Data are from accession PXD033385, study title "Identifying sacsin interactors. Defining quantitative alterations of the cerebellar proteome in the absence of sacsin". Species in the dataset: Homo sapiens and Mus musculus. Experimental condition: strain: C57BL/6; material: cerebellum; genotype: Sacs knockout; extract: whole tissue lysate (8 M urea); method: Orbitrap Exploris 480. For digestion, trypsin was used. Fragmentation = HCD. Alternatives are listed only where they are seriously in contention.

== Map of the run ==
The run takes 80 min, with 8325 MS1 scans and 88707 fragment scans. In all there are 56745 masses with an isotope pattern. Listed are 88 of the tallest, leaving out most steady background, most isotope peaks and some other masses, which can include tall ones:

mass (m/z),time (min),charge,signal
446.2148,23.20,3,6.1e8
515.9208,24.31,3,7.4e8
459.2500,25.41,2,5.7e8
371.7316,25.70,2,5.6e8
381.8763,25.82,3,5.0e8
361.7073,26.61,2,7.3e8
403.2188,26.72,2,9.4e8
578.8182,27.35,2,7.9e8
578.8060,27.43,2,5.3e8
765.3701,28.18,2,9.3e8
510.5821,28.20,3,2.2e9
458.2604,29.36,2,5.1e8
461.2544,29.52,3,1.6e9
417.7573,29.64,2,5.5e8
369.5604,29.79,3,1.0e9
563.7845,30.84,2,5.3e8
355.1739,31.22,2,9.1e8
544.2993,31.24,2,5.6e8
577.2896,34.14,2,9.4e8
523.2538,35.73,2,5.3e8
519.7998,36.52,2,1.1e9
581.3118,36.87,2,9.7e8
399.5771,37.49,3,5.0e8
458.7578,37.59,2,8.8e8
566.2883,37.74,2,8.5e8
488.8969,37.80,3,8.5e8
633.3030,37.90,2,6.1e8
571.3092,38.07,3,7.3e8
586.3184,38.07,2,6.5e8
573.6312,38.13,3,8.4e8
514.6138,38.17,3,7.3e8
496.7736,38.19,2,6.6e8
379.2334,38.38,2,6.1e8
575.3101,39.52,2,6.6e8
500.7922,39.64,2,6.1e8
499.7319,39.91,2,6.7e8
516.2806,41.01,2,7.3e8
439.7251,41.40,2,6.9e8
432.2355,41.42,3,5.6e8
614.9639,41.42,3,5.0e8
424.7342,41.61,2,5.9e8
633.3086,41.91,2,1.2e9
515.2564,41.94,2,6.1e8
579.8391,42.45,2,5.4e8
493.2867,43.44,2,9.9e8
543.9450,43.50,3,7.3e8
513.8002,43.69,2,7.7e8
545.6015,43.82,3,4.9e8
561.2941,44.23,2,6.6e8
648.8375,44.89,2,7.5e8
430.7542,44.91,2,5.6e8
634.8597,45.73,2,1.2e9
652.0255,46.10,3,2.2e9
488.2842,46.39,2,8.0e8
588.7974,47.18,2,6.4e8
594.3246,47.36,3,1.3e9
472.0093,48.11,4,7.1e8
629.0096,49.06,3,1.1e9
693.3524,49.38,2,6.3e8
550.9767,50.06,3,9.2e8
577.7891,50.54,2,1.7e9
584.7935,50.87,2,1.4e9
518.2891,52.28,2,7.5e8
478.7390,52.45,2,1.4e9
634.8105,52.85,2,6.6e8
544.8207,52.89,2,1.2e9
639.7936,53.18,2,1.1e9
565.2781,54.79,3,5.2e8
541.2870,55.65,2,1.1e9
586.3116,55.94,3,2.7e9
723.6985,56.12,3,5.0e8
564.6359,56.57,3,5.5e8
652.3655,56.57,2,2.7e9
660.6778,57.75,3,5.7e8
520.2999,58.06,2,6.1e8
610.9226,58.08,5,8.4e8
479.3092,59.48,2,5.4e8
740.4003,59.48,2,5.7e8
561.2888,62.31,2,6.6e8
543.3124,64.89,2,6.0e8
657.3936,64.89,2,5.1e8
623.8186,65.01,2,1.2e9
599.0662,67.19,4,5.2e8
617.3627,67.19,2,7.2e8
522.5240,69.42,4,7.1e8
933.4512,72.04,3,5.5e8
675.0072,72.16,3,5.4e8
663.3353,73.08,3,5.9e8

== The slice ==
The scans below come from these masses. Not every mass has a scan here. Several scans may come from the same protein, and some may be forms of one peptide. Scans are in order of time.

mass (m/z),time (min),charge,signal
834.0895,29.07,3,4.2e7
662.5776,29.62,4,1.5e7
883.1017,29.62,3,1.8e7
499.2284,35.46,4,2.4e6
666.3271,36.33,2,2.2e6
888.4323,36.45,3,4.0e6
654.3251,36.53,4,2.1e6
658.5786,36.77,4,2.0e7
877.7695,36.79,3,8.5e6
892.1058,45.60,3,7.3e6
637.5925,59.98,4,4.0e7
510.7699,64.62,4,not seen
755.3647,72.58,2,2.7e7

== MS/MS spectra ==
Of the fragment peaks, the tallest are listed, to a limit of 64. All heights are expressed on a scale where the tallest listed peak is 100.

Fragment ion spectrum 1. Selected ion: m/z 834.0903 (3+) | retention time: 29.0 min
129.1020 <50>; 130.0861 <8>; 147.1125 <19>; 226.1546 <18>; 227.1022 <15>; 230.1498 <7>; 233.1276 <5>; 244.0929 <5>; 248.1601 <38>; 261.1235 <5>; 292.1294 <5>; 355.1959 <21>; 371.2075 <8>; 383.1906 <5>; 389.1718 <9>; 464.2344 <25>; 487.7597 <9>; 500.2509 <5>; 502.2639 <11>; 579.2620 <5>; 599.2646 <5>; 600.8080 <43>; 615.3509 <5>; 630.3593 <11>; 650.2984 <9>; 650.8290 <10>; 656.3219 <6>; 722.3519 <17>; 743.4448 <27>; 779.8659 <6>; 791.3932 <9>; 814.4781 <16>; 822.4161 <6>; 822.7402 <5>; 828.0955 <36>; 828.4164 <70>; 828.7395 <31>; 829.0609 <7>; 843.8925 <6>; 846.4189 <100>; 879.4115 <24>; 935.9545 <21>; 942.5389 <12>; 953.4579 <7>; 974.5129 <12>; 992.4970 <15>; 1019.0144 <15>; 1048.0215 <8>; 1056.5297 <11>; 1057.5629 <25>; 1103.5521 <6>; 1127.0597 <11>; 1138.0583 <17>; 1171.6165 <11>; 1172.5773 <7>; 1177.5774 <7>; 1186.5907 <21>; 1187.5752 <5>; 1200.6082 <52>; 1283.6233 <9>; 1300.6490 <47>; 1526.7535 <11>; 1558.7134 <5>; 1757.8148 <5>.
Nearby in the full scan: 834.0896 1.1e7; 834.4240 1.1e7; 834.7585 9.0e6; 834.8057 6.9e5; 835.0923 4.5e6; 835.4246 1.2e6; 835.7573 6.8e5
Candidate sequences:
#1 KPYQLIAQDNEPEKPVADSETK: 99%
Source protein: Excitatory amino acid transporter 1 (Slc1a3, P56564)
Annotated peaks:
129.1020 <50> (y1-H2O); 130.0861 <8> (y1-NH3); 147.1125 <19> (y1); 226.1546 <18> (b2); 227.1022 <15> (internal EP); 230.1498 <7> (y2-H2O); 233.1276 <5> (internal PY-CO); 244.0929 <5> (internal QD); 248.1601 <38> (y2); 261.1235 <5> (internal PY); 292.1294 <5> (internal YQ); 355.1959 <21> (internal PEK); 371.2075 <8> (b3-H2O); 383.1906 <5> (internal PVAD); 389.1718 <9> (n/a); 464.2344 <25> (y4); 487.7597 <9> (y9²⁺); 500.2509 <5> (b4-NH3); 502.2639 <11> (internal PYQL); 579.2620 <5> (y5); 599.2646 <5> (internal PVADSE); 600.8080 <43> (y11²⁺); 615.3509 <5> (internal PYQLI); 630.3593 <11> (b5); 650.2984 <9> (y6); 650.8290 <10> (b11²⁺); 656.3219 <6> (y12-H2O²⁺); 722.3519 <17> (y13²⁺); 743.4448 <27> (b6); 779.8659 <6> (y14²⁺); 791.3932 <9> (y21³⁺); 814.4781 <16> (b7); 822.4161 <6> (n/a); 822.7402 <5> (n/a); 828.0955 <36> (n/a); 828.4164 <70> (parent-NH3³⁺); 828.7395 <31> (n/a); 829.0609 <7> (n/a); 843.8925 <6> (y15²⁺); 846.4189 <100> (y8); 879.4115 <24> (y16²⁺); 935.9545 <21> (y17²⁺); 942.5389 <12> (b8); 953.4579 <7> (n/a); 974.5129 <12> (y9); 992.4970 <15> (y18²⁺); 1019.0144 <15> (b18²⁺); 1048.0215 <8> (n/a); 1056.5297 <11> (y19²⁺); 1057.5629 <25> (b9); 1103.5521 <6> (y10); 1127.0597 <11> (b20²⁺); 1138.0583 <17> (y20²⁺); 1171.6165 <11> (b10); 1172.5773 <7> (n/a); 1177.5774 <7> (b21²⁺); 1186.5907 <21> (y21²⁺); 1187.5752 <5> (n/a); 1200.6082 <52> (y11); 1283.6233 <9> (b11-NH3); 1300.6490 <47> (b11); 1526.7535 <11> (b13); 1558.7134 <5> (y14); 1757.8148 <5> (y16).

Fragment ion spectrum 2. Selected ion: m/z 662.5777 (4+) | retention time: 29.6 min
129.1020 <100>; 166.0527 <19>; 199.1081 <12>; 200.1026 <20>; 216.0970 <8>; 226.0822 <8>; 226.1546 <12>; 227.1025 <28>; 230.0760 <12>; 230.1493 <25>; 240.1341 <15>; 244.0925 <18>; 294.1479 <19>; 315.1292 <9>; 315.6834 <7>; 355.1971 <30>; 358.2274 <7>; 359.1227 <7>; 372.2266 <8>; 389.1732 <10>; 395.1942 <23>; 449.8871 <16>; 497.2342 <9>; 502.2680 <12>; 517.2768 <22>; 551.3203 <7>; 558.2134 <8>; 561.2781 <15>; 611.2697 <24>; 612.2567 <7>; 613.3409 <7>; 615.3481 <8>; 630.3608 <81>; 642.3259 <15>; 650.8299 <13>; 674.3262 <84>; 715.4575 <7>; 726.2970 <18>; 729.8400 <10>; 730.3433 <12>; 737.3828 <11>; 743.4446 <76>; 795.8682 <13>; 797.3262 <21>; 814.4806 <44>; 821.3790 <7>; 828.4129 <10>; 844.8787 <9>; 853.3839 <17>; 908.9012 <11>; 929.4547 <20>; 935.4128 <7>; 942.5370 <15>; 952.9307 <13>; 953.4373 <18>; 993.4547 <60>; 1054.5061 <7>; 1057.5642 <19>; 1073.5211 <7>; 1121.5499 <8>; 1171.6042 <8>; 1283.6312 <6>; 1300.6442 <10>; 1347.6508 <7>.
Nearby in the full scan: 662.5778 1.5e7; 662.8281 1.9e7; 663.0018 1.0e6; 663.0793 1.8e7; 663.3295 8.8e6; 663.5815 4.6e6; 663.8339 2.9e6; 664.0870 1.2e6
Compared with scan 1, this peptide measures about 147.03 Da heavier. Recurring here: that scan's b5, b6, b7, b8, b9, b10, b11 and b11²⁺. Shifted by that mass: scan 1's y1 to 294.1479 (y2 here), y2 to 395.1942 (y3 here), y4 to 611.2697 (y5 here), y5 to 726.2970 (y6 here), y6 to 797.3262 (y7 here).
Candidate sequences:
#1 KPYQLIAQDNEPEKPVADSETKM[Oxidation]: 99%
Source protein: Excitatory amino acid transporter 1 (Slc1a3, P56564)
Annotated peaks:
129.1020 <100> (n/a); 166.0527 <19> (y1); 199.1081 <12> (internal EP-CO); 200.1026 <20> (internal AQ); 216.0970 <8> (internal QD-CO); 226.0822 <8> (n/a); 226.1546 <12> (b2); 227.1025 <28> (internal EP); 230.0760 <12> (internal DN); 230.1493 <25> (y2-CH4SO); 240.1341 <15> (n/a); 244.0925 <18> (internal QD); 294.1479 <19> (y2); 315.1292 <9> (internal AQD); 315.6834 <7> (b5²⁺); 355.1971 <30> (internal PEK); 358.2274 <7> (n/a); 359.1227 <7> (n/a); 372.2266 <8> (b6²⁺); 389.1732 <10> (n/a); 395.1942 <23> (y3); 449.8871 <16> (y12³⁺); 497.2342 <9> (y9²⁺); 502.2680 <12> (internal PYQL); 517.2768 <22> (b4); 551.3203 <7> (internal PEKPV); 558.2134 <8> (n/a); 561.2781 <15> (y10²⁺); 611.2697 <24> (y5); 612.2567 <7> (n/a); 613.3409 <7> (n/a); 615.3481 <8> (internal PYQLI); 630.3608 <81> (b5); 642.3259 <15> (y12-CH4SO²⁺); 650.8299 <13> (b11²⁺); 674.3262 <84> (y12²⁺); 715.4575 <7> (n/a); 726.2970 <18> (y6); 729.8400 <10> (y13-H2O²⁺); 730.3433 <12> (y13-H2O²⁺ iso1); 737.3828 <11> (n/a); 743.4446 <76> (b6); 795.8682 <13> (y14²⁺); 797.3262 <21> (y7); 814.4806 <44> (b7); 821.3790 <7> (y15-CH4SO²⁺); 828.4129 <10> (n/a); 844.8787 <9> (n/a); 853.3839 <17> (y15²⁺); 908.9012 <11> (y16-NH3²⁺); 929.4547 <20> (y9-CH4SO); 935.4128 <7> (n/a); 942.5370 <15> (b8); 952.9307 <13> (y17²⁺); 953.4373 <18> (y17²⁺ iso1); 993.4547 <60> (y9); 1054.5061 <7> (n/a); 1057.5642 <19> (b9); 1073.5211 <7> (n/a); 1121.5499 <8> (y10); 1171.6042 <8> (b10); 1283.6312 <6> (b11-NH3); 1300.6442 <10> (b11); 1347.6508 <7> (y12).

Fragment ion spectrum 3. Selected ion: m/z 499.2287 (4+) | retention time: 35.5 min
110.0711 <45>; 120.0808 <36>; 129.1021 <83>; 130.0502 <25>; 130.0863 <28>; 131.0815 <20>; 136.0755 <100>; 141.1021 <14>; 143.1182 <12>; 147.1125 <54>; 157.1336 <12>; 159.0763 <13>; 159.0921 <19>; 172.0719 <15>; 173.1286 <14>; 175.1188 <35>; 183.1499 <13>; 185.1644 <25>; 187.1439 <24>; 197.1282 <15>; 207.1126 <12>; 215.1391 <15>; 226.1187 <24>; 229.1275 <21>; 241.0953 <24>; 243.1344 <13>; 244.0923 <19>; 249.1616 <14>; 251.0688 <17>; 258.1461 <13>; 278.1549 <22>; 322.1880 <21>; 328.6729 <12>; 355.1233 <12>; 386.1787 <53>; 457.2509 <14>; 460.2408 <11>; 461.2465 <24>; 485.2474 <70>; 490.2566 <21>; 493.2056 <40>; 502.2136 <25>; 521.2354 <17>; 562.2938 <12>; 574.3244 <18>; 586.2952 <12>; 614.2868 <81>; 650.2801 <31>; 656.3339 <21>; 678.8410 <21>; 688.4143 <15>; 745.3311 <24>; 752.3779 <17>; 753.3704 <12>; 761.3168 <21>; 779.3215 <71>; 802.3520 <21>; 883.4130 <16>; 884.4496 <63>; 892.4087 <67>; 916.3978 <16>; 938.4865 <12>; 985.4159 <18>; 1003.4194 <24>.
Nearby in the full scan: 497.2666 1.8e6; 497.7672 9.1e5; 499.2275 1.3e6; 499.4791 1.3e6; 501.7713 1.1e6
Candidate sequences:
#1 NRDVEMGNSVIEENEMK: 99%
Source protein: Excitatory amino acid transporter 1 (Slc1a3, P56564)
Annotated peaks:
110.0711 <45> (n/a); 120.0808 <36> (n/a); 129.1021 <83> (y1-H2O); 130.0502 <25> (n/a); 130.0863 <28> (y1-NH3); 131.0815 <20> (n/a); 136.0755 <100> (n/a); 141.1021 <14> (n/a); 143.1182 <12> (n/a); 147.1125 <54> (y1); 157.1336 <12> (n/a); 159.0763 <13> (n/a); 159.0921 <19> (n/a); 172.0719 <15> (n/a); 173.1286 <14> (n/a); 175.1188 <35> (n/a); 183.1499 <13> (n/a); 185.1644 <25> (n/a); 187.1439 <24> (n/a); 197.1282 <15> (n/a); 207.1126 <12> (n/a); 215.1391 <15> (n/a); 226.1187 <24> (n/a); 229.1275 <21> (n/a); 241.0953 <24> (n/a); 243.1344 <13> (n/a); 244.0923 <19> (n/a); 249.1616 <14> (n/a); 251.0688 <17> (n/a); 258.1461 <13> (n/a); 278.1549 <22> (y2); 322.1880 <21> (n/a); 328.6729 <12> (n/a); 355.1233 <12> (n/a); 386.1787 <53> (b3); 457.2509 <14> (a4); 460.2408 <11> (n/a); 461.2465 <24> (n/a); 485.2474 <70> (b4); 490.2566 <21> (n/a); 493.2056 <40> (b9-H2O²⁺); 502.2136 <25> (b9²⁺); 521.2354 <17> (y4); 562.2938 <12> (n/a); 574.3244 <18> (n/a); 586.2952 <12> (a5); 614.2868 <81> (b5); 650.2801 <31> (y5); 656.3339 <21> (n/a); 678.8410 <21> (n/a); 688.4143 <15> (n/a); 745.3311 <24> (b6); 752.3779 <17> (n/a); 753.3704 <12> (n/a); 761.3168 <21> (y6-H2O); 779.3215 <71> (y6); 802.3520 <21> (b7); 883.4130 <16> (n/a); 884.4496 <63> (n/a); 892.4087 <67> (y7); 916.3978 <16> (b8); 938.4865 <12> (n/a); 985.4159 <18> (b9-H2O); 1003.4194 <24> (b9).

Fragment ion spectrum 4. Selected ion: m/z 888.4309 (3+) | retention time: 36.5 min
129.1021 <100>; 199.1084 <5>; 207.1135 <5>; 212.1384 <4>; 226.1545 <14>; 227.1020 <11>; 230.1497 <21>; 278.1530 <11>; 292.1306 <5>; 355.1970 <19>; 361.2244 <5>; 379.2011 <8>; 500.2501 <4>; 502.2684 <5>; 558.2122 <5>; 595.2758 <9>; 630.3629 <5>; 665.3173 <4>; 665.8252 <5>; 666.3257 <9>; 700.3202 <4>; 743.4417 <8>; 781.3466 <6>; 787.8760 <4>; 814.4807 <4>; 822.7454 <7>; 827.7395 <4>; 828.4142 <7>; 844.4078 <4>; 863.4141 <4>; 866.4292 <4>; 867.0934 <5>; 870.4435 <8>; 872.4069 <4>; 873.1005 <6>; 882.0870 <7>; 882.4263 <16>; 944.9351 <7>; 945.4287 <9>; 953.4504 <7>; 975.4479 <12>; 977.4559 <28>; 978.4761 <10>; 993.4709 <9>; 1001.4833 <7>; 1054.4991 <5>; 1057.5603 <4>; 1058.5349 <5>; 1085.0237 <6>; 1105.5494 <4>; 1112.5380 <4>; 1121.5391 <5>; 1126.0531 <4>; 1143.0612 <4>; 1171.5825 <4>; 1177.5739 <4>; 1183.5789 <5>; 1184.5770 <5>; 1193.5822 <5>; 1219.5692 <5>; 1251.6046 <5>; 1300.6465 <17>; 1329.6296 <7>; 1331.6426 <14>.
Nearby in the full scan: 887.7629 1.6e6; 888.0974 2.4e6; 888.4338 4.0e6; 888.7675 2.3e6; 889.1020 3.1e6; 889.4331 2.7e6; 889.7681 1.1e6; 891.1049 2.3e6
Candidate sequences: not identified

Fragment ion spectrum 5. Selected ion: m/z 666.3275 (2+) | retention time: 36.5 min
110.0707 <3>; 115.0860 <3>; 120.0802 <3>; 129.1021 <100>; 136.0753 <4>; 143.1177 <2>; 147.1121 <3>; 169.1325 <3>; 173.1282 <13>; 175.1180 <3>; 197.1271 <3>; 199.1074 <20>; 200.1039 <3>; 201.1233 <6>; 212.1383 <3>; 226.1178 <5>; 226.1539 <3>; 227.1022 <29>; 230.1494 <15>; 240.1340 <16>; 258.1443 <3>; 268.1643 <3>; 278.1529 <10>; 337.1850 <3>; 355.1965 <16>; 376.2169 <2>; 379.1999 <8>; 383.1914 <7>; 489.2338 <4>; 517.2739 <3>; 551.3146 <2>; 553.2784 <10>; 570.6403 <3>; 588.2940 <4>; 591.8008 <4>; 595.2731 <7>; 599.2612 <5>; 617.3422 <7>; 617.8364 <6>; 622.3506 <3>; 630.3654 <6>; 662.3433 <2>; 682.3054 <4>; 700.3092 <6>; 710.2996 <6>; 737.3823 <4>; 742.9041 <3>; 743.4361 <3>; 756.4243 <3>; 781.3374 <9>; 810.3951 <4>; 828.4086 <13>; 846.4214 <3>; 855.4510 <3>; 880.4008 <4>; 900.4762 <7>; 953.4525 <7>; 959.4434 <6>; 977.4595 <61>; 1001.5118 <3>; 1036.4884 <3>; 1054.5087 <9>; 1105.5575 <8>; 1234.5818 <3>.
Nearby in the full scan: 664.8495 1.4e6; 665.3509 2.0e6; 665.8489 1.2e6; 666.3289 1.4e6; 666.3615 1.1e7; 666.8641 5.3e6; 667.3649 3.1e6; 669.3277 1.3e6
Candidate sequences:
#1 PEKPVADSETKM: 99%
Source protein: Excitatory amino acid transporter 1 (Slc1a3, P56564)
Annotated peaks:
110.0707 <3> (n/a); 115.0860 <3> (n/a); 120.0802 <3> (n/a); 129.1021 <100> (n/a); 136.0753 <4> (n/a); 143.1177 <2> (n/a); 147.1121 <3> (n/a); 169.1325 <3> (internal PV-CO); 173.1282 <13> (n/a); 175.1180 <3> (n/a); 197.1271 <3> (internal PV); 199.1074 <20> (a2); 200.1039 <3> (n/a); 201.1233 <6> (n/a); 212.1383 <3> (internal TK-H2O); 226.1178 <5> (n/a); 226.1539 <3> (internal KP); 227.1022 <29> (b2); 230.1494 <15> (internal TK); 240.1340 <16> (internal EK-H2O); 258.1443 <3> (internal EK); 268.1643 <3> (internal PVA); 278.1529 <10> (y2); 337.1850 <3> (b3-H2O); 355.1965 <16> (b3); 376.2169 <2> (n/a); 379.1999 <8> (y3); 383.1914 <7> (internal PVAD); 489.2338 <4> (y9²⁺); 517.2739 <3> (n/a); 551.3146 <2> (b5); 553.2784 <10> (y10²⁺); 570.6403 <3> (n/a); 588.2940 <4> (n/a); 591.8008 <4> (b11²⁺); 595.2731 <7> (y5); 599.2612 <5> (internal PVADSE); 617.3422 <7> (n/a); 617.8364 <6> (n/a); 622.3506 <3> (b6); 630.3654 <6> (n/a); 662.3433 <2> (n/a); 682.3054 <4> (n/a); 700.3092 <6> (n/a); 710.2996 <6> (y6); 737.3823 <4> (b7); 742.9041 <3> (n/a); 743.4361 <3> (n/a); 756.4243 <3> (n/a); 781.3374 <9> (y7); 810.3951 <4> (n/a); 828.4086 <13> (n/a); 846.4214 <3> (n/a); 855.4510 <3> (n/a); 880.4008 <4> (y8); 900.4762 <7> (n/a); 953.4525 <7> (b9); 959.4434 <6> (y9-H2O); 977.4595 <61> (y9); 1001.5118 <3> (n/a); 1036.4884 <3> (b10-H2O); 1054.5087 <9> (b10); 1105.5575 <8> (y10); 1234.5818 <3> (y11).

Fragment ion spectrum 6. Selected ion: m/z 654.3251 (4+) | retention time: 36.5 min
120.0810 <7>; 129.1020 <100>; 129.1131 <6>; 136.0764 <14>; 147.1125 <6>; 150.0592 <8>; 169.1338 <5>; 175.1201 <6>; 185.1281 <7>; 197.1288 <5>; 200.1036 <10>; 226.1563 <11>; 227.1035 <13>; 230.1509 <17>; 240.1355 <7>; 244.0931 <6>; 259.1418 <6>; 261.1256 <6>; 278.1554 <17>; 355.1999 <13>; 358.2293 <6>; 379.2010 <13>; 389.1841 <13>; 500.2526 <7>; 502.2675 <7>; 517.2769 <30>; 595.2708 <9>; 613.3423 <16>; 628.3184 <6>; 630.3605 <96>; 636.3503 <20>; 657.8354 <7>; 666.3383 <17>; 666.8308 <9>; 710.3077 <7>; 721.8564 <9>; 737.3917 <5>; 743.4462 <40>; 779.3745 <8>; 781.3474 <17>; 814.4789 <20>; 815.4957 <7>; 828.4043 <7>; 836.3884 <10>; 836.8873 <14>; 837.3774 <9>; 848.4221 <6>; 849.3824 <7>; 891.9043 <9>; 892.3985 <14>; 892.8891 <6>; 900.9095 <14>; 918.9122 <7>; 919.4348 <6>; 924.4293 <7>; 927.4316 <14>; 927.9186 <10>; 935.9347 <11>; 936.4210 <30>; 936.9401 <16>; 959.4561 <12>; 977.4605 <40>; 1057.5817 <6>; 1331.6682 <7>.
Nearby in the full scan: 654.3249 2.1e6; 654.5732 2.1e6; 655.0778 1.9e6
Compared with scan 2, this peptide measures about 33.01 Da lighter. The peaks in common include scan 2's b2, b4, b5, b6, b7 and b9. Moved by the same mass, divided by the ion's charge: that scan's y14²⁺ to 779.3745, y15²⁺ to 836.8873, y17²⁺ to 936.4210.
Candidate sequences:
#1 KPYQLIAQDN[Ammonia-loss]EPEKPVADSETKM: 70%
Source protein: Excitatory amino acid transporter 1 (Slc1a3, P56564), if the peptide is right
Annotated peaks:
120.0810 <7> (n/a); 129.1020 <100> (n/a); 129.1131 <6> (n/a); 136.0764 <14> (Y immonium); 147.1125 <6> (n/a); 150.0592 <8> (y1); 169.1338 <5> (internal PV-CO); 175.1201 <6> (n/a); 185.1281 <7> (internal IA); 197.1288 <5> (internal PV); 200.1036 <10> (internal AQ); 226.1563 <11> (b2); 227.1035 <13> (internal EP); 230.1509 <17> (internal TK); 240.1355 <7> (n/a); 244.0931 <6> (internal QD); 259.1418 <6> (b4²⁺); 261.1256 <6> (y2-NH3); 278.1554 <17> (y2); 355.1999 <13> (internal PEK); 358.2293 <6> (n/a); 379.2010 <13> (y3); 389.1841 <13> (internal PYQ); 500.2526 <7> (b4-NH3); 502.2675 <7> (internal PYQL); 517.2769 <30> (b4); 595.2708 <9> (y5); 613.3423 <16> (b5-NH3); 628.3184 <6> (n/a); 630.3605 <96> (b5); 636.3503 <20> (n/a); 657.8354 <7> (n/a); 666.3383 <17> (y12²⁺); 666.8308 <9> (n/a); 710.3077 <7> (y6); 721.8564 <9> (y13-H2O²⁺); 737.3917 <5> (n/a); 743.4462 <40> (b6); 779.3745 <8> (y14²⁺); 781.3474 <17> (y7); 814.4789 <20> (b7); 815.4957 <7> (n/a); 828.4043 <7> (n/a); 836.3884 <10> (n/a); 836.8873 <14> (y15²⁺); 837.3774 <9> (n/a); 848.4221 <6> (n/a); 849.3824 <7> (n/a); 891.9043 <9> (y16-H2O²⁺); 892.3985 <14> (y16-NH3²⁺); 892.8891 <6> (n/a); 900.9095 <14> (y16²⁺); 918.9122 <7> (n/a); 919.4348 <6> (n/a); 924.4293 <7> (n/a); 927.4316 <14> (y17-H2O²⁺); 927.9186 <10> (y17-NH3²⁺); 935.9347 <11> (n/a); 936.4210 <30> (y17²⁺); 936.9401 <16> (n/a); 959.4561 <12> (y9-H2O); 977.4605 <40> (y9); 1057.5817 <6> (b9); 1331.6682 <7> (y12).

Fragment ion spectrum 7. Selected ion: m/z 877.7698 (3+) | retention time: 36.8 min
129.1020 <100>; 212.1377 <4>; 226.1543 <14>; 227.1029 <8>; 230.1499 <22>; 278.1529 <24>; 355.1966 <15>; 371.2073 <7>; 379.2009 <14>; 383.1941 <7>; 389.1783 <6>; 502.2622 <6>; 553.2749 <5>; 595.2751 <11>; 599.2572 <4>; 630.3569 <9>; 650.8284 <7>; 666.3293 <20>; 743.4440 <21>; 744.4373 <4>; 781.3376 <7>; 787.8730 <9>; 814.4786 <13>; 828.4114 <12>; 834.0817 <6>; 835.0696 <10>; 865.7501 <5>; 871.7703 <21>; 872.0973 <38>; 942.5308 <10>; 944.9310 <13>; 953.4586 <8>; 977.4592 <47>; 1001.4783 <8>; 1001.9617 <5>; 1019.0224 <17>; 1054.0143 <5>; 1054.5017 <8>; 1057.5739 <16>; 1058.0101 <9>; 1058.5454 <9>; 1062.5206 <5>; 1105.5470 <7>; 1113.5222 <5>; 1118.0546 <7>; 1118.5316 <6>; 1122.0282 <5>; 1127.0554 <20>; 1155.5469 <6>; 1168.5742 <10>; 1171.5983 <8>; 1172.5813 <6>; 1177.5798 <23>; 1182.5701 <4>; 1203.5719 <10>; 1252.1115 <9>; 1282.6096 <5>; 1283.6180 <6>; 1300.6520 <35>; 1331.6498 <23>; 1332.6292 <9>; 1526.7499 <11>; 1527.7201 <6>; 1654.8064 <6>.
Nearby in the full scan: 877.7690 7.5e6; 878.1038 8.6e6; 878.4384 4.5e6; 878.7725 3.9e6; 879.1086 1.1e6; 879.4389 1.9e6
Relative to scan 2, the neutral mass is about 15.99 Da lighter. Recurring here: scan 2's b5, b6, b7, b8, b9, b10, b11 and b11²⁺. Shifted by that mass: that scan's y2 to 278.1529, y3 to 379.2009, y5 to 595.2751, y7 to 781.3376, y9 to 977.4592.
Candidate sequences:
#1 KPYQLIAQDNEPEKPVADSETKM: 99%
Source protein: Excitatory amino acid transporter 1 (Slc1a3, P56564)
Annotated peaks:
129.1020 <100> (n/a); 212.1377 <4> (internal TK-H2O); 226.1543 <14> (b2); 227.1029 <8> (internal EP); 230.1499 <22> (internal TK); 278.1529 <24> (y2); 355.1966 <15> (internal PEK); 371.2073 <7> (b3-H2O); 379.2009 <14> (y3); 383.1941 <7> (internal PVAD); 389.1783 <6> (internal PYQ); 502.2622 <6> (internal PYQL); 553.2749 <5> (y10²⁺); 595.2751 <11> (y5); 599.2572 <4> (n/a); 630.3569 <9> (b5); 650.8284 <7> (b11²⁺); 666.3293 <20> (y12²⁺); 743.4440 <21> (b6); 744.4373 <4> (n/a); 781.3376 <7> (y7); 787.8730 <9> (y14²⁺); 814.4786 <13> (b7); 828.4114 <12> (n/a); 834.0817 <6> (n/a); 835.0696 <10> (y22³⁺); 865.7501 <5> (n/a); 871.7703 <21> (parent-H2O³⁺); 872.0973 <38> (parent-NH3³⁺); 942.5308 <10> (b8); 944.9310 <13> (y17²⁺); 953.4586 <8> (n/a); 977.4592 <47> (y9); 1001.4783 <8> (y18²⁺); 1001.9617 <5> (n/a); 1019.0224 <17> (b18²⁺); 1054.0143 <5> (b19-NH3²⁺); 1054.5017 <8> (n/a); 1057.5739 <16> (b9); 1058.0101 <9> (y19²⁺); 1058.5454 <9> (n/a); 1062.5206 <5> (b19²⁺); 1105.5470 <7> (y10); 1113.5222 <5> (y20-NH3²⁺); 1118.0546 <7> (b20-H2O²⁺); 1118.5316 <6> (b20-NH3²⁺); 1122.0282 <5> (y20²⁺); 1127.0554 <20> (b20²⁺); 1155.5469 <6> (n/a); 1168.5742 <10> (b21-H2O²⁺); 1171.5983 <8> (b10); 1172.5813 <6> (n/a); 1177.5798 <23> (b21²⁺); 1182.5701 <4> (n/a); 1203.5719 <10> (y21²⁺); 1252.1115 <9> (y22²⁺); 1282.6096 <5> (n/a); 1283.6180 <6> (b11-NH3); 1300.6520 <35> (b11); 1331.6498 <23> (y12); 1332.6292 <9> (n/a); 1526.7499 <11> (b13); 1527.7201 <6> (n/a); 1654.8064 <6> (n/a).

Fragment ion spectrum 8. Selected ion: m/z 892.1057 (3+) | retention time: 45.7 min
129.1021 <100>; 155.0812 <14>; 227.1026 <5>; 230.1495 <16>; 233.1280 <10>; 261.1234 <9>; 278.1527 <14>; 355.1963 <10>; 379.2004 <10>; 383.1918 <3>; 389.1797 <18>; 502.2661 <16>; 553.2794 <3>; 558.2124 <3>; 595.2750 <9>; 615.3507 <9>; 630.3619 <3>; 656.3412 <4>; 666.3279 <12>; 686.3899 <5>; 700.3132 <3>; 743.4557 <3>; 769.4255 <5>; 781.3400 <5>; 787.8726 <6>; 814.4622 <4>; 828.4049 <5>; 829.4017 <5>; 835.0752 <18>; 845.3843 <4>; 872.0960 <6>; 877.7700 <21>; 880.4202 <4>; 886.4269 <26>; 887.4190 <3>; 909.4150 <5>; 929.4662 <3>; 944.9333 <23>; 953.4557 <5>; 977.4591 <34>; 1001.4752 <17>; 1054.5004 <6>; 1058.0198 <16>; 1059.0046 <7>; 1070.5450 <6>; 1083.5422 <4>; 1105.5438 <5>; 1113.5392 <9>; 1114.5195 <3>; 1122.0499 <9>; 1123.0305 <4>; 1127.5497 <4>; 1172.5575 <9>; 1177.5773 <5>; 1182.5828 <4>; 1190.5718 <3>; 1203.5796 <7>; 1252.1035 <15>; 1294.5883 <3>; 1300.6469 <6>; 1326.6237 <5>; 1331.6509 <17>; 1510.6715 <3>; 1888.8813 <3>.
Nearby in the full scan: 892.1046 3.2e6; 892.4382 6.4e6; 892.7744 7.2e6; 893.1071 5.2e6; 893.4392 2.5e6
Compared with scan 7, this peptide measures about 43.01 Da heavier. The peaks in common include scan 7's y14²⁺, y17²⁺, y18²⁺, y19²⁺, y20²⁺, y21²⁺, y22²⁺ and y22³⁺.
Candidate sequences:
#1 [Carbamyl]-KPYQLIAQDNEPEKPVADSETKM: 90%
Source protein: Excitatory amino acid transporter 1 (Slc1a3, P56564)
Annotated peaks:
129.1021 <100> (n/a); 155.0812 <14> (n/a); 227.1026 <5> (internal EP); 230.1495 <16> (internal TK); 233.1280 <10> (n/a); 261.1234 <9> (y2-NH3); 278.1527 <14> (y2); 355.1963 <10> (internal PEK); 379.2004 <10> (y3); 383.1918 <3> (internal PVAD); 389.1797 <18> (internal PYQ); 502.2661 <16> (internal PYQL); 553.2794 <3> (y10²⁺); 558.2124 <3> (n/a); 595.2750 <9> (y5); 615.3507 <9> (internal PYQLI); 630.3619 <3> (n/a); 656.3412 <4> (b5-NH3); 666.3279 <12> (y12²⁺); 686.3899 <5> (internal PYQLIA); 700.3132 <3> (n/a); 743.4557 <3> (n/a); 769.4255 <5> (b6-NH3); 781.3400 <5> (y7); 787.8726 <6> (y14²⁺); 814.4622 <4> (n/a); 828.4049 <5> (n/a); 829.4017 <5> (n/a); 835.0752 <18> (y22³⁺); 845.3843 <4> (y15²⁺); 872.0960 <6> (n/a); 877.7700 <21> (n/a); 880.4202 <4> (n/a); 886.4269 <26> (parent-NH3³⁺); 887.4190 <3> (n/a); 909.4150 <5> (y16²⁺); 929.4662 <3> (n/a); 944.9333 <23> (y17²⁺); 953.4557 <5> (n/a); 977.4591 <34> (y9); 1001.4752 <17> (y18²⁺); 1054.5004 <6> (n/a); 1058.0198 <16> (y19²⁺); 1059.0046 <7> (n/a); 1070.5450 <6> (n/a); 1083.5422 <4> (b9-NH3); 1105.5438 <5> (n/a); 1113.5392 <9> (y20-NH3²⁺); 1114.5195 <3> (n/a); 1122.0499 <9> (y20²⁺); 1123.0305 <4> (n/a); 1127.5497 <4> (n/a); 1172.5575 <9> (n/a); 1177.5773 <5> (n/a); 1182.5828 <4> (n/a); 1190.5718 <3> (b21-NH3²⁺); 1203.5796 <7> (y21²⁺); 1252.1035 <15> (y22²⁺); 1294.5883 <3> (n/a); 1300.6469 <6> (n/a); 1326.6237 <5> (b11-NH3); 1331.6509 <17> (y12); 1510.6715 <3> (n/a); 1888.8813 <3> (n/a).

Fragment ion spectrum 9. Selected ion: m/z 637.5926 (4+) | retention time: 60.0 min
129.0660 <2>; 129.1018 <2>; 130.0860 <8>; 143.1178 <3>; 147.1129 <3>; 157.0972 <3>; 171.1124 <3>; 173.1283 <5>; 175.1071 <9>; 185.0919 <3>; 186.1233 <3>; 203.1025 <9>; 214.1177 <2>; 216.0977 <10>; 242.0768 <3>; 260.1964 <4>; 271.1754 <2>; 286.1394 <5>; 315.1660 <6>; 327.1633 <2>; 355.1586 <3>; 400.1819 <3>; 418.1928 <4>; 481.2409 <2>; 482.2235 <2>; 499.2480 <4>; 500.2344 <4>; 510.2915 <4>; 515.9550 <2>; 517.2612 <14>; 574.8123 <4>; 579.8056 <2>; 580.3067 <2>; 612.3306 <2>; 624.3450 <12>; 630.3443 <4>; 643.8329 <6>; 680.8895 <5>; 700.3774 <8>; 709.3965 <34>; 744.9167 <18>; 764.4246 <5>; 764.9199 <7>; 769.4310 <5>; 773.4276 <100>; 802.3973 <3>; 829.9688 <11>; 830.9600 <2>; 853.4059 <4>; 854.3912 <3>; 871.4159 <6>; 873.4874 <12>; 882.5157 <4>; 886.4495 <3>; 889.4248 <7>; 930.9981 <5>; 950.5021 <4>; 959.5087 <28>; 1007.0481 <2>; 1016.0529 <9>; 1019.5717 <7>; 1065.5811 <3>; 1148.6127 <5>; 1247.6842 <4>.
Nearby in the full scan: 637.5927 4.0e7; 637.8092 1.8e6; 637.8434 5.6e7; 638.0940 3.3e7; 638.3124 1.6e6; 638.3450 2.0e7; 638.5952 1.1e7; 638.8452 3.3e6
Candidate sequences:
#1 TTTNVLGDSLGAGIVEHLSRHELK: 99%
Source protein: Excitatory amino acid transporter 1 (Slc1a3, P56564)
Annotated peaks:
129.0660 <2> (internal GA); 129.1018 <2> (y1-H2O); 130.0860 <8> (y1-NH3); 143.1178 <3> (internal LG-CO); 147.1129 <3> (y1); 157.0972 <3> (n/a); 171.1124 <3> (internal LG); 173.1283 <5> (n/a); 175.1071 <9> (a2); 185.0919 <3> (b2-H2O); 186.1233 <3> (internal NV-CO); 203.1025 <9> (b2); 214.1177 <2> (internal NV); 216.0977 <10> (internal TN); 242.0768 <3> (n/a); 260.1964 <4> (y2); 271.1754 <2> (n/a); 286.1394 <5> (b3-H2O); 315.1660 <6> (internal TNV); 327.1633 <2> (n/a); 355.1586 <3> (n/a); 400.1819 <3> (b4-H2O); 418.1928 <4> (b4); 481.2409 <2> (n/a); 482.2235 <2> (n/a); 499.2480 <4> (b5-H2O); 500.2344 <4> (b5-NH3); 510.2915 <4> (y8²⁺); 515.9550 <2> (y14³⁺); 517.2612 <14> (b5); 574.8123 <4> (y9²⁺); 579.8056 <2> (n/a); 580.3067 <2> (n/a); 612.3306 <2> (b6-H2O); 624.3450 <12> (y10²⁺); 630.3443 <4> (b6); 643.8329 <6> (n/a); 680.8895 <5> (y11²⁺); 700.3774 <8> (n/a); 709.3965 <34> (y12²⁺); 744.9167 <18> (y13²⁺); 764.4246 <5> (y14-H2O²⁺); 764.9199 <7> (y14-NH3²⁺); 769.4310 <5> (y6); 773.4276 <100> (y14²⁺); 802.3973 <3> (b8); 829.9688 <11> (y15²⁺); 830.9600 <2> (n/a); 853.4059 <4> (n/a); 854.3912 <3> (n/a); 871.4159 <6> (b9-H2O); 873.4874 <12> (y16²⁺); 882.5157 <4> (y7); 886.4495 <3> (n/a); 889.4248 <7> (b9); 930.9981 <5> (y17²⁺); 950.5021 <4> (y18-H2O²⁺); 959.5087 <28> (y18²⁺); 1007.0481 <2> (y19-H2O²⁺); 1016.0529 <9> (y19²⁺); 1019.5717 <7> (y8); 1065.5811 <3> (y20²⁺); 1148.6127 <5> (y9); 1247.6842 <4> (y10).

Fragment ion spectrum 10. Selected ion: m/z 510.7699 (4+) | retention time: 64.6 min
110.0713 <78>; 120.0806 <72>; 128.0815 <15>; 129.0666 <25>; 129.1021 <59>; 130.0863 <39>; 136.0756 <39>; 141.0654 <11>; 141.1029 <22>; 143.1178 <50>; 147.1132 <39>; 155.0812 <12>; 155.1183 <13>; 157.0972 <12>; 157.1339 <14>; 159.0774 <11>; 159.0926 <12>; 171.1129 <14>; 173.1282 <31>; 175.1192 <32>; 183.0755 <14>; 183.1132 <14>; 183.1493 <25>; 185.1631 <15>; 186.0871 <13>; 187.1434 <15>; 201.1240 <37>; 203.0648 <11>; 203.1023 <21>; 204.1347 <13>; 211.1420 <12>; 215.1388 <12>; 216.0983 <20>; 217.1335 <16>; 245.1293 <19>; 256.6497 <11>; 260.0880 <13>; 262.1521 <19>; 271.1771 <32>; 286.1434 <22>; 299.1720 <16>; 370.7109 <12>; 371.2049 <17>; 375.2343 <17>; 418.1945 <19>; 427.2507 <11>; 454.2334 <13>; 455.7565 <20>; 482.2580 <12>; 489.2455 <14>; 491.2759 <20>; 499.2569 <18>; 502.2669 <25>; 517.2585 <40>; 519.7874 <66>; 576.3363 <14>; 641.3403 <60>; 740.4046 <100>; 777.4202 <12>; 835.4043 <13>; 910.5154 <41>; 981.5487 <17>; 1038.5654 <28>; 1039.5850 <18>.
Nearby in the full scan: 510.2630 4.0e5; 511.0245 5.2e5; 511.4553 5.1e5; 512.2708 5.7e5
Relative to scan 9, the neutral mass is about 507.29 Da lighter. The peaks in common include scan 9's b2, b4 and b5. Moved by the same mass, divided by the ion's charge: that scan's y7 to 375.2343 (y3 here), y8²⁺ to 256.6497 (y4²⁺ here), y10 to 740.4046 (y6 here), y11²⁺ to 427.2507 (y7²⁺ here), y12²⁺ to 455.7565 (y8²⁺ here).
Candidate sequences:
#1 TTTNVLGDSLGAGIVEHLSR: 90%
Source protein: Excitatory amino acid transporter 1 (Slc1a3, P56564)
Annotated peaks:
110.0713 <78> (H immonium); 120.0806 <72> (n/a); 128.0815 <15> (n/a); 129.0666 <25> (internal GA); 129.1021 <59> (n/a); 130.0863 <39> (n/a); 136.0756 <39> (n/a); 141.0654 <11> (n/a); 141.1029 <22> (n/a); 143.1178 <50> (internal LG-CO); 147.1132 <39> (n/a); 155.0812 <12> (n/a); 155.1183 <13> (n/a); 157.0972 <12> (n/a); 157.1339 <14> (n/a); 159.0774 <11> (n/a); 159.0926 <12> (n/a); 171.1129 <14> (internal LG); 173.1282 <31> (internal SL-CO); 175.1192 <32> (y1); 183.0755 <14> (n/a); 183.1132 <14> (internal SL-H2O); 183.1493 <25> (n/a); 185.1631 <15> (n/a); 186.0871 <13> (internal GAG); 187.1434 <15> (n/a); 201.1240 <37> (internal SL); 203.0648 <11> (internal DS); 203.1023 <21> (b2); 204.1347 <13> (n/a); 211.1420 <12> (n/a); 215.1388 <12> (n/a); 216.0983 <20> (internal TN); 217.1335 <16> (n/a); 245.1293 <19> (y2-NH3); 256.6497 <11> (y4²⁺); 260.0880 <13> (internal GDS); 262.1521 <19> (y2); 271.1771 <32> (n/a); 286.1434 <22> (b3-H2O); 299.1720 <16> (internal LGAG); 370.7109 <12> (y6²⁺); 371.2049 <17> (n/a); 375.2343 <17> (y3); 418.1945 <19> (b4); 427.2507 <11> (y7²⁺); 454.2334 <13> (n/a); 455.7565 <20> (y8²⁺); 482.2580 <12> (n/a); 489.2455 <14> (n/a); 491.2759 <20> (y9²⁺); 499.2569 <18> (b5-H2O); 502.2669 <25> (n/a); 517.2585 <40> (b5); 519.7874 <66> (y10²⁺); 576.3363 <14> (y11²⁺); 641.3403 <60> (y5); 740.4046 <100> (y6); 777.4202 <12> (n/a); 835.4043 <13> (n/a); 910.5154 <41> (y8); 981.5487 <17> (y9); 1038.5654 <28> (y10); 1039.5850 <18> (n/a).

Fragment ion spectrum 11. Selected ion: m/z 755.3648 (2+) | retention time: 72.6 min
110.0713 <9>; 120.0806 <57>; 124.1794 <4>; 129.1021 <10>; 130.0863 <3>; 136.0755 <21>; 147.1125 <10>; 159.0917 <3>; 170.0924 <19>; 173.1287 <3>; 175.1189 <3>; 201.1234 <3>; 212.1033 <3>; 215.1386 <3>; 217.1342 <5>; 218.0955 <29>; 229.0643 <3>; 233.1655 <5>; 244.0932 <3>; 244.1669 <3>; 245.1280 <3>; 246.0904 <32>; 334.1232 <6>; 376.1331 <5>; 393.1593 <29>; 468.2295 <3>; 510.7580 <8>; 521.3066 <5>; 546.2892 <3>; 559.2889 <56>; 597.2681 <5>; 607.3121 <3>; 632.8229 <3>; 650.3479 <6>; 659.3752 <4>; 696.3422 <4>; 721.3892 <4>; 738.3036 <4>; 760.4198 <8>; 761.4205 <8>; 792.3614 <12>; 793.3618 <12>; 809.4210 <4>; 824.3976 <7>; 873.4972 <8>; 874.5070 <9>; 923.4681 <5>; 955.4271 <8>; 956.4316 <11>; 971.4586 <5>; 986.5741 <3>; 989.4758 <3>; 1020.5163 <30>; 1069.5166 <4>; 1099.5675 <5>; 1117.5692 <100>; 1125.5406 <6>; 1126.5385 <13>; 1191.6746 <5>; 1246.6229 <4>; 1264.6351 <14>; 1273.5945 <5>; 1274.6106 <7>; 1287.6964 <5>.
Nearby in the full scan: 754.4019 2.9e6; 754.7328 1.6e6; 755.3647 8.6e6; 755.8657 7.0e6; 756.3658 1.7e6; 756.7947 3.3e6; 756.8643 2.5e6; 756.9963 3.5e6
Candidate sequences:
#1 NMFPPNLVEACFK: 99%
Source protein: Excitatory amino acid transporter 1 (Slc1a3, P56564) (or a close relative)
Annotated peaks:
110.0713 <9> (n/a); 120.0806 <57> (F immonium); 124.1794 <4> (n/a); 129.1021 <10> (y1-H2O); 130.0863 <3> (y1-NH3); 136.0755 <21> (n/a); 147.1125 <10> (y1); 159.0917 <3> (n/a); 170.0924 <19> (n/a); 173.1287 <3> (n/a); 175.1189 <3> (n/a); 201.1234 <3> (n/a); 212.1033 <3> (internal PN); 215.1386 <3> (n/a); 217.1342 <5> (internal FP-CO); 218.0955 <29> (a2); 229.0643 <3> (b2-NH3); 233.1655 <5> (n/a); 244.0932 <3> (n/a); 244.1669 <3> (n/a); 245.1280 <3> (internal FP); 246.0904 <32> (b2); 334.1232 <6> (n/a); 376.1331 <5> (b3-NH3); 393.1593 <29> (b3); 468.2295 <3> (y4); 510.7580 <8> (y9²⁺); 521.3066 <5> (internal PPNLV); 546.2892 <3> (n/a); 559.2889 <56> (y10²⁺); 597.2681 <5> (y5); 607.3121 <3> (n/a); 632.8229 <3> (y11²⁺); 650.3479 <6> (internal PPNLVE); 659.3752 <4> (n/a); 696.3422 <4> (y6); 721.3892 <4> (n/a); 738.3036 <4> (n/a); 760.4198 <8> (n/a); 761.4205 <8> (n/a); 792.3614 <12> (n/a); 793.3618 <12> (n/a); 809.4210 <4> (y7); 824.3976 <7> (n/a); 873.4972 <8> (n/a); 874.5070 <9> (n/a); 923.4681 <5> (y8); 955.4271 <8> (n/a); 956.4316 <11> (n/a); 971.4586 <5> (n/a); 986.5741 <3> (n/a); 989.4758 <3> (n/a); 1020.5163 <30> (y9); 1069.5166 <4> (n/a); 1099.5675 <5> (y10-H2O); 1117.5692 <100> (y10); 1125.5406 <6> (n/a); 1126.5385 <13> (n/a); 1191.6746 <5> (n/a); 1246.6229 <4> (y11-H2O); 1264.6351 <14> (y11); 1273.5945 <5> (n/a); 1274.6106 <7> (n/a); 1287.6964 <5> (n/a).

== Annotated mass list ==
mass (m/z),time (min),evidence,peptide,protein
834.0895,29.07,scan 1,KPYQLIAQDNEPEKPVADSETK,Slc1a3
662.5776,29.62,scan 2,KPYQLIAQDNEPEKPVADSETKM[Oxidation],Slc1a3
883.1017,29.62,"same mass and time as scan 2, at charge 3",KPYQLIAQDNEPEKPVADSETKM[Oxidation],Slc1a3
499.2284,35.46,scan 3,NRDVEMGNSVIEENEMK,Slc1a3
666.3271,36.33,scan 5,PEKPVADSETKM,Slc1a3
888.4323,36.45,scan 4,unknown,-
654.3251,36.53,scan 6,KPYQLIAQDN[Ammonia-loss]EPEKPVADSETKM (uncertain),"Slc1a3, if the peptide is right"
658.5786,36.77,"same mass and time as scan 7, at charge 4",KPYQLIAQDNEPEKPVADSETKM,Slc1a3
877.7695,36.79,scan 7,KPYQLIAQDNEPEKPVADSETKM,Slc1a3
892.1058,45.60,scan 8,[Carbamyl]-KPYQLIAQDNEPEKPVADSETKM,Slc1a3
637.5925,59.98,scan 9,TTTNVLGDSLGAGIVEHLSRHELK,Slc1a3
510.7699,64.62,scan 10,TTTNVLGDSLGAGIVEHLSR,Slc1a3
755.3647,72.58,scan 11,NMFPPNLVEACFK,Slc1a3 (or a close relative)

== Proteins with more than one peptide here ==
- Scans 1, 2, 3, 5, 7, 8, 9, 10 and 11: 7 peptides of Excitatory amino acid transporter 1 (Slc1a3, P56564). These scans cover residues 176-188 and 480-543 of its 543 residues. 1 of the peptides could also come from a close relative. Scan 6 may belong here too.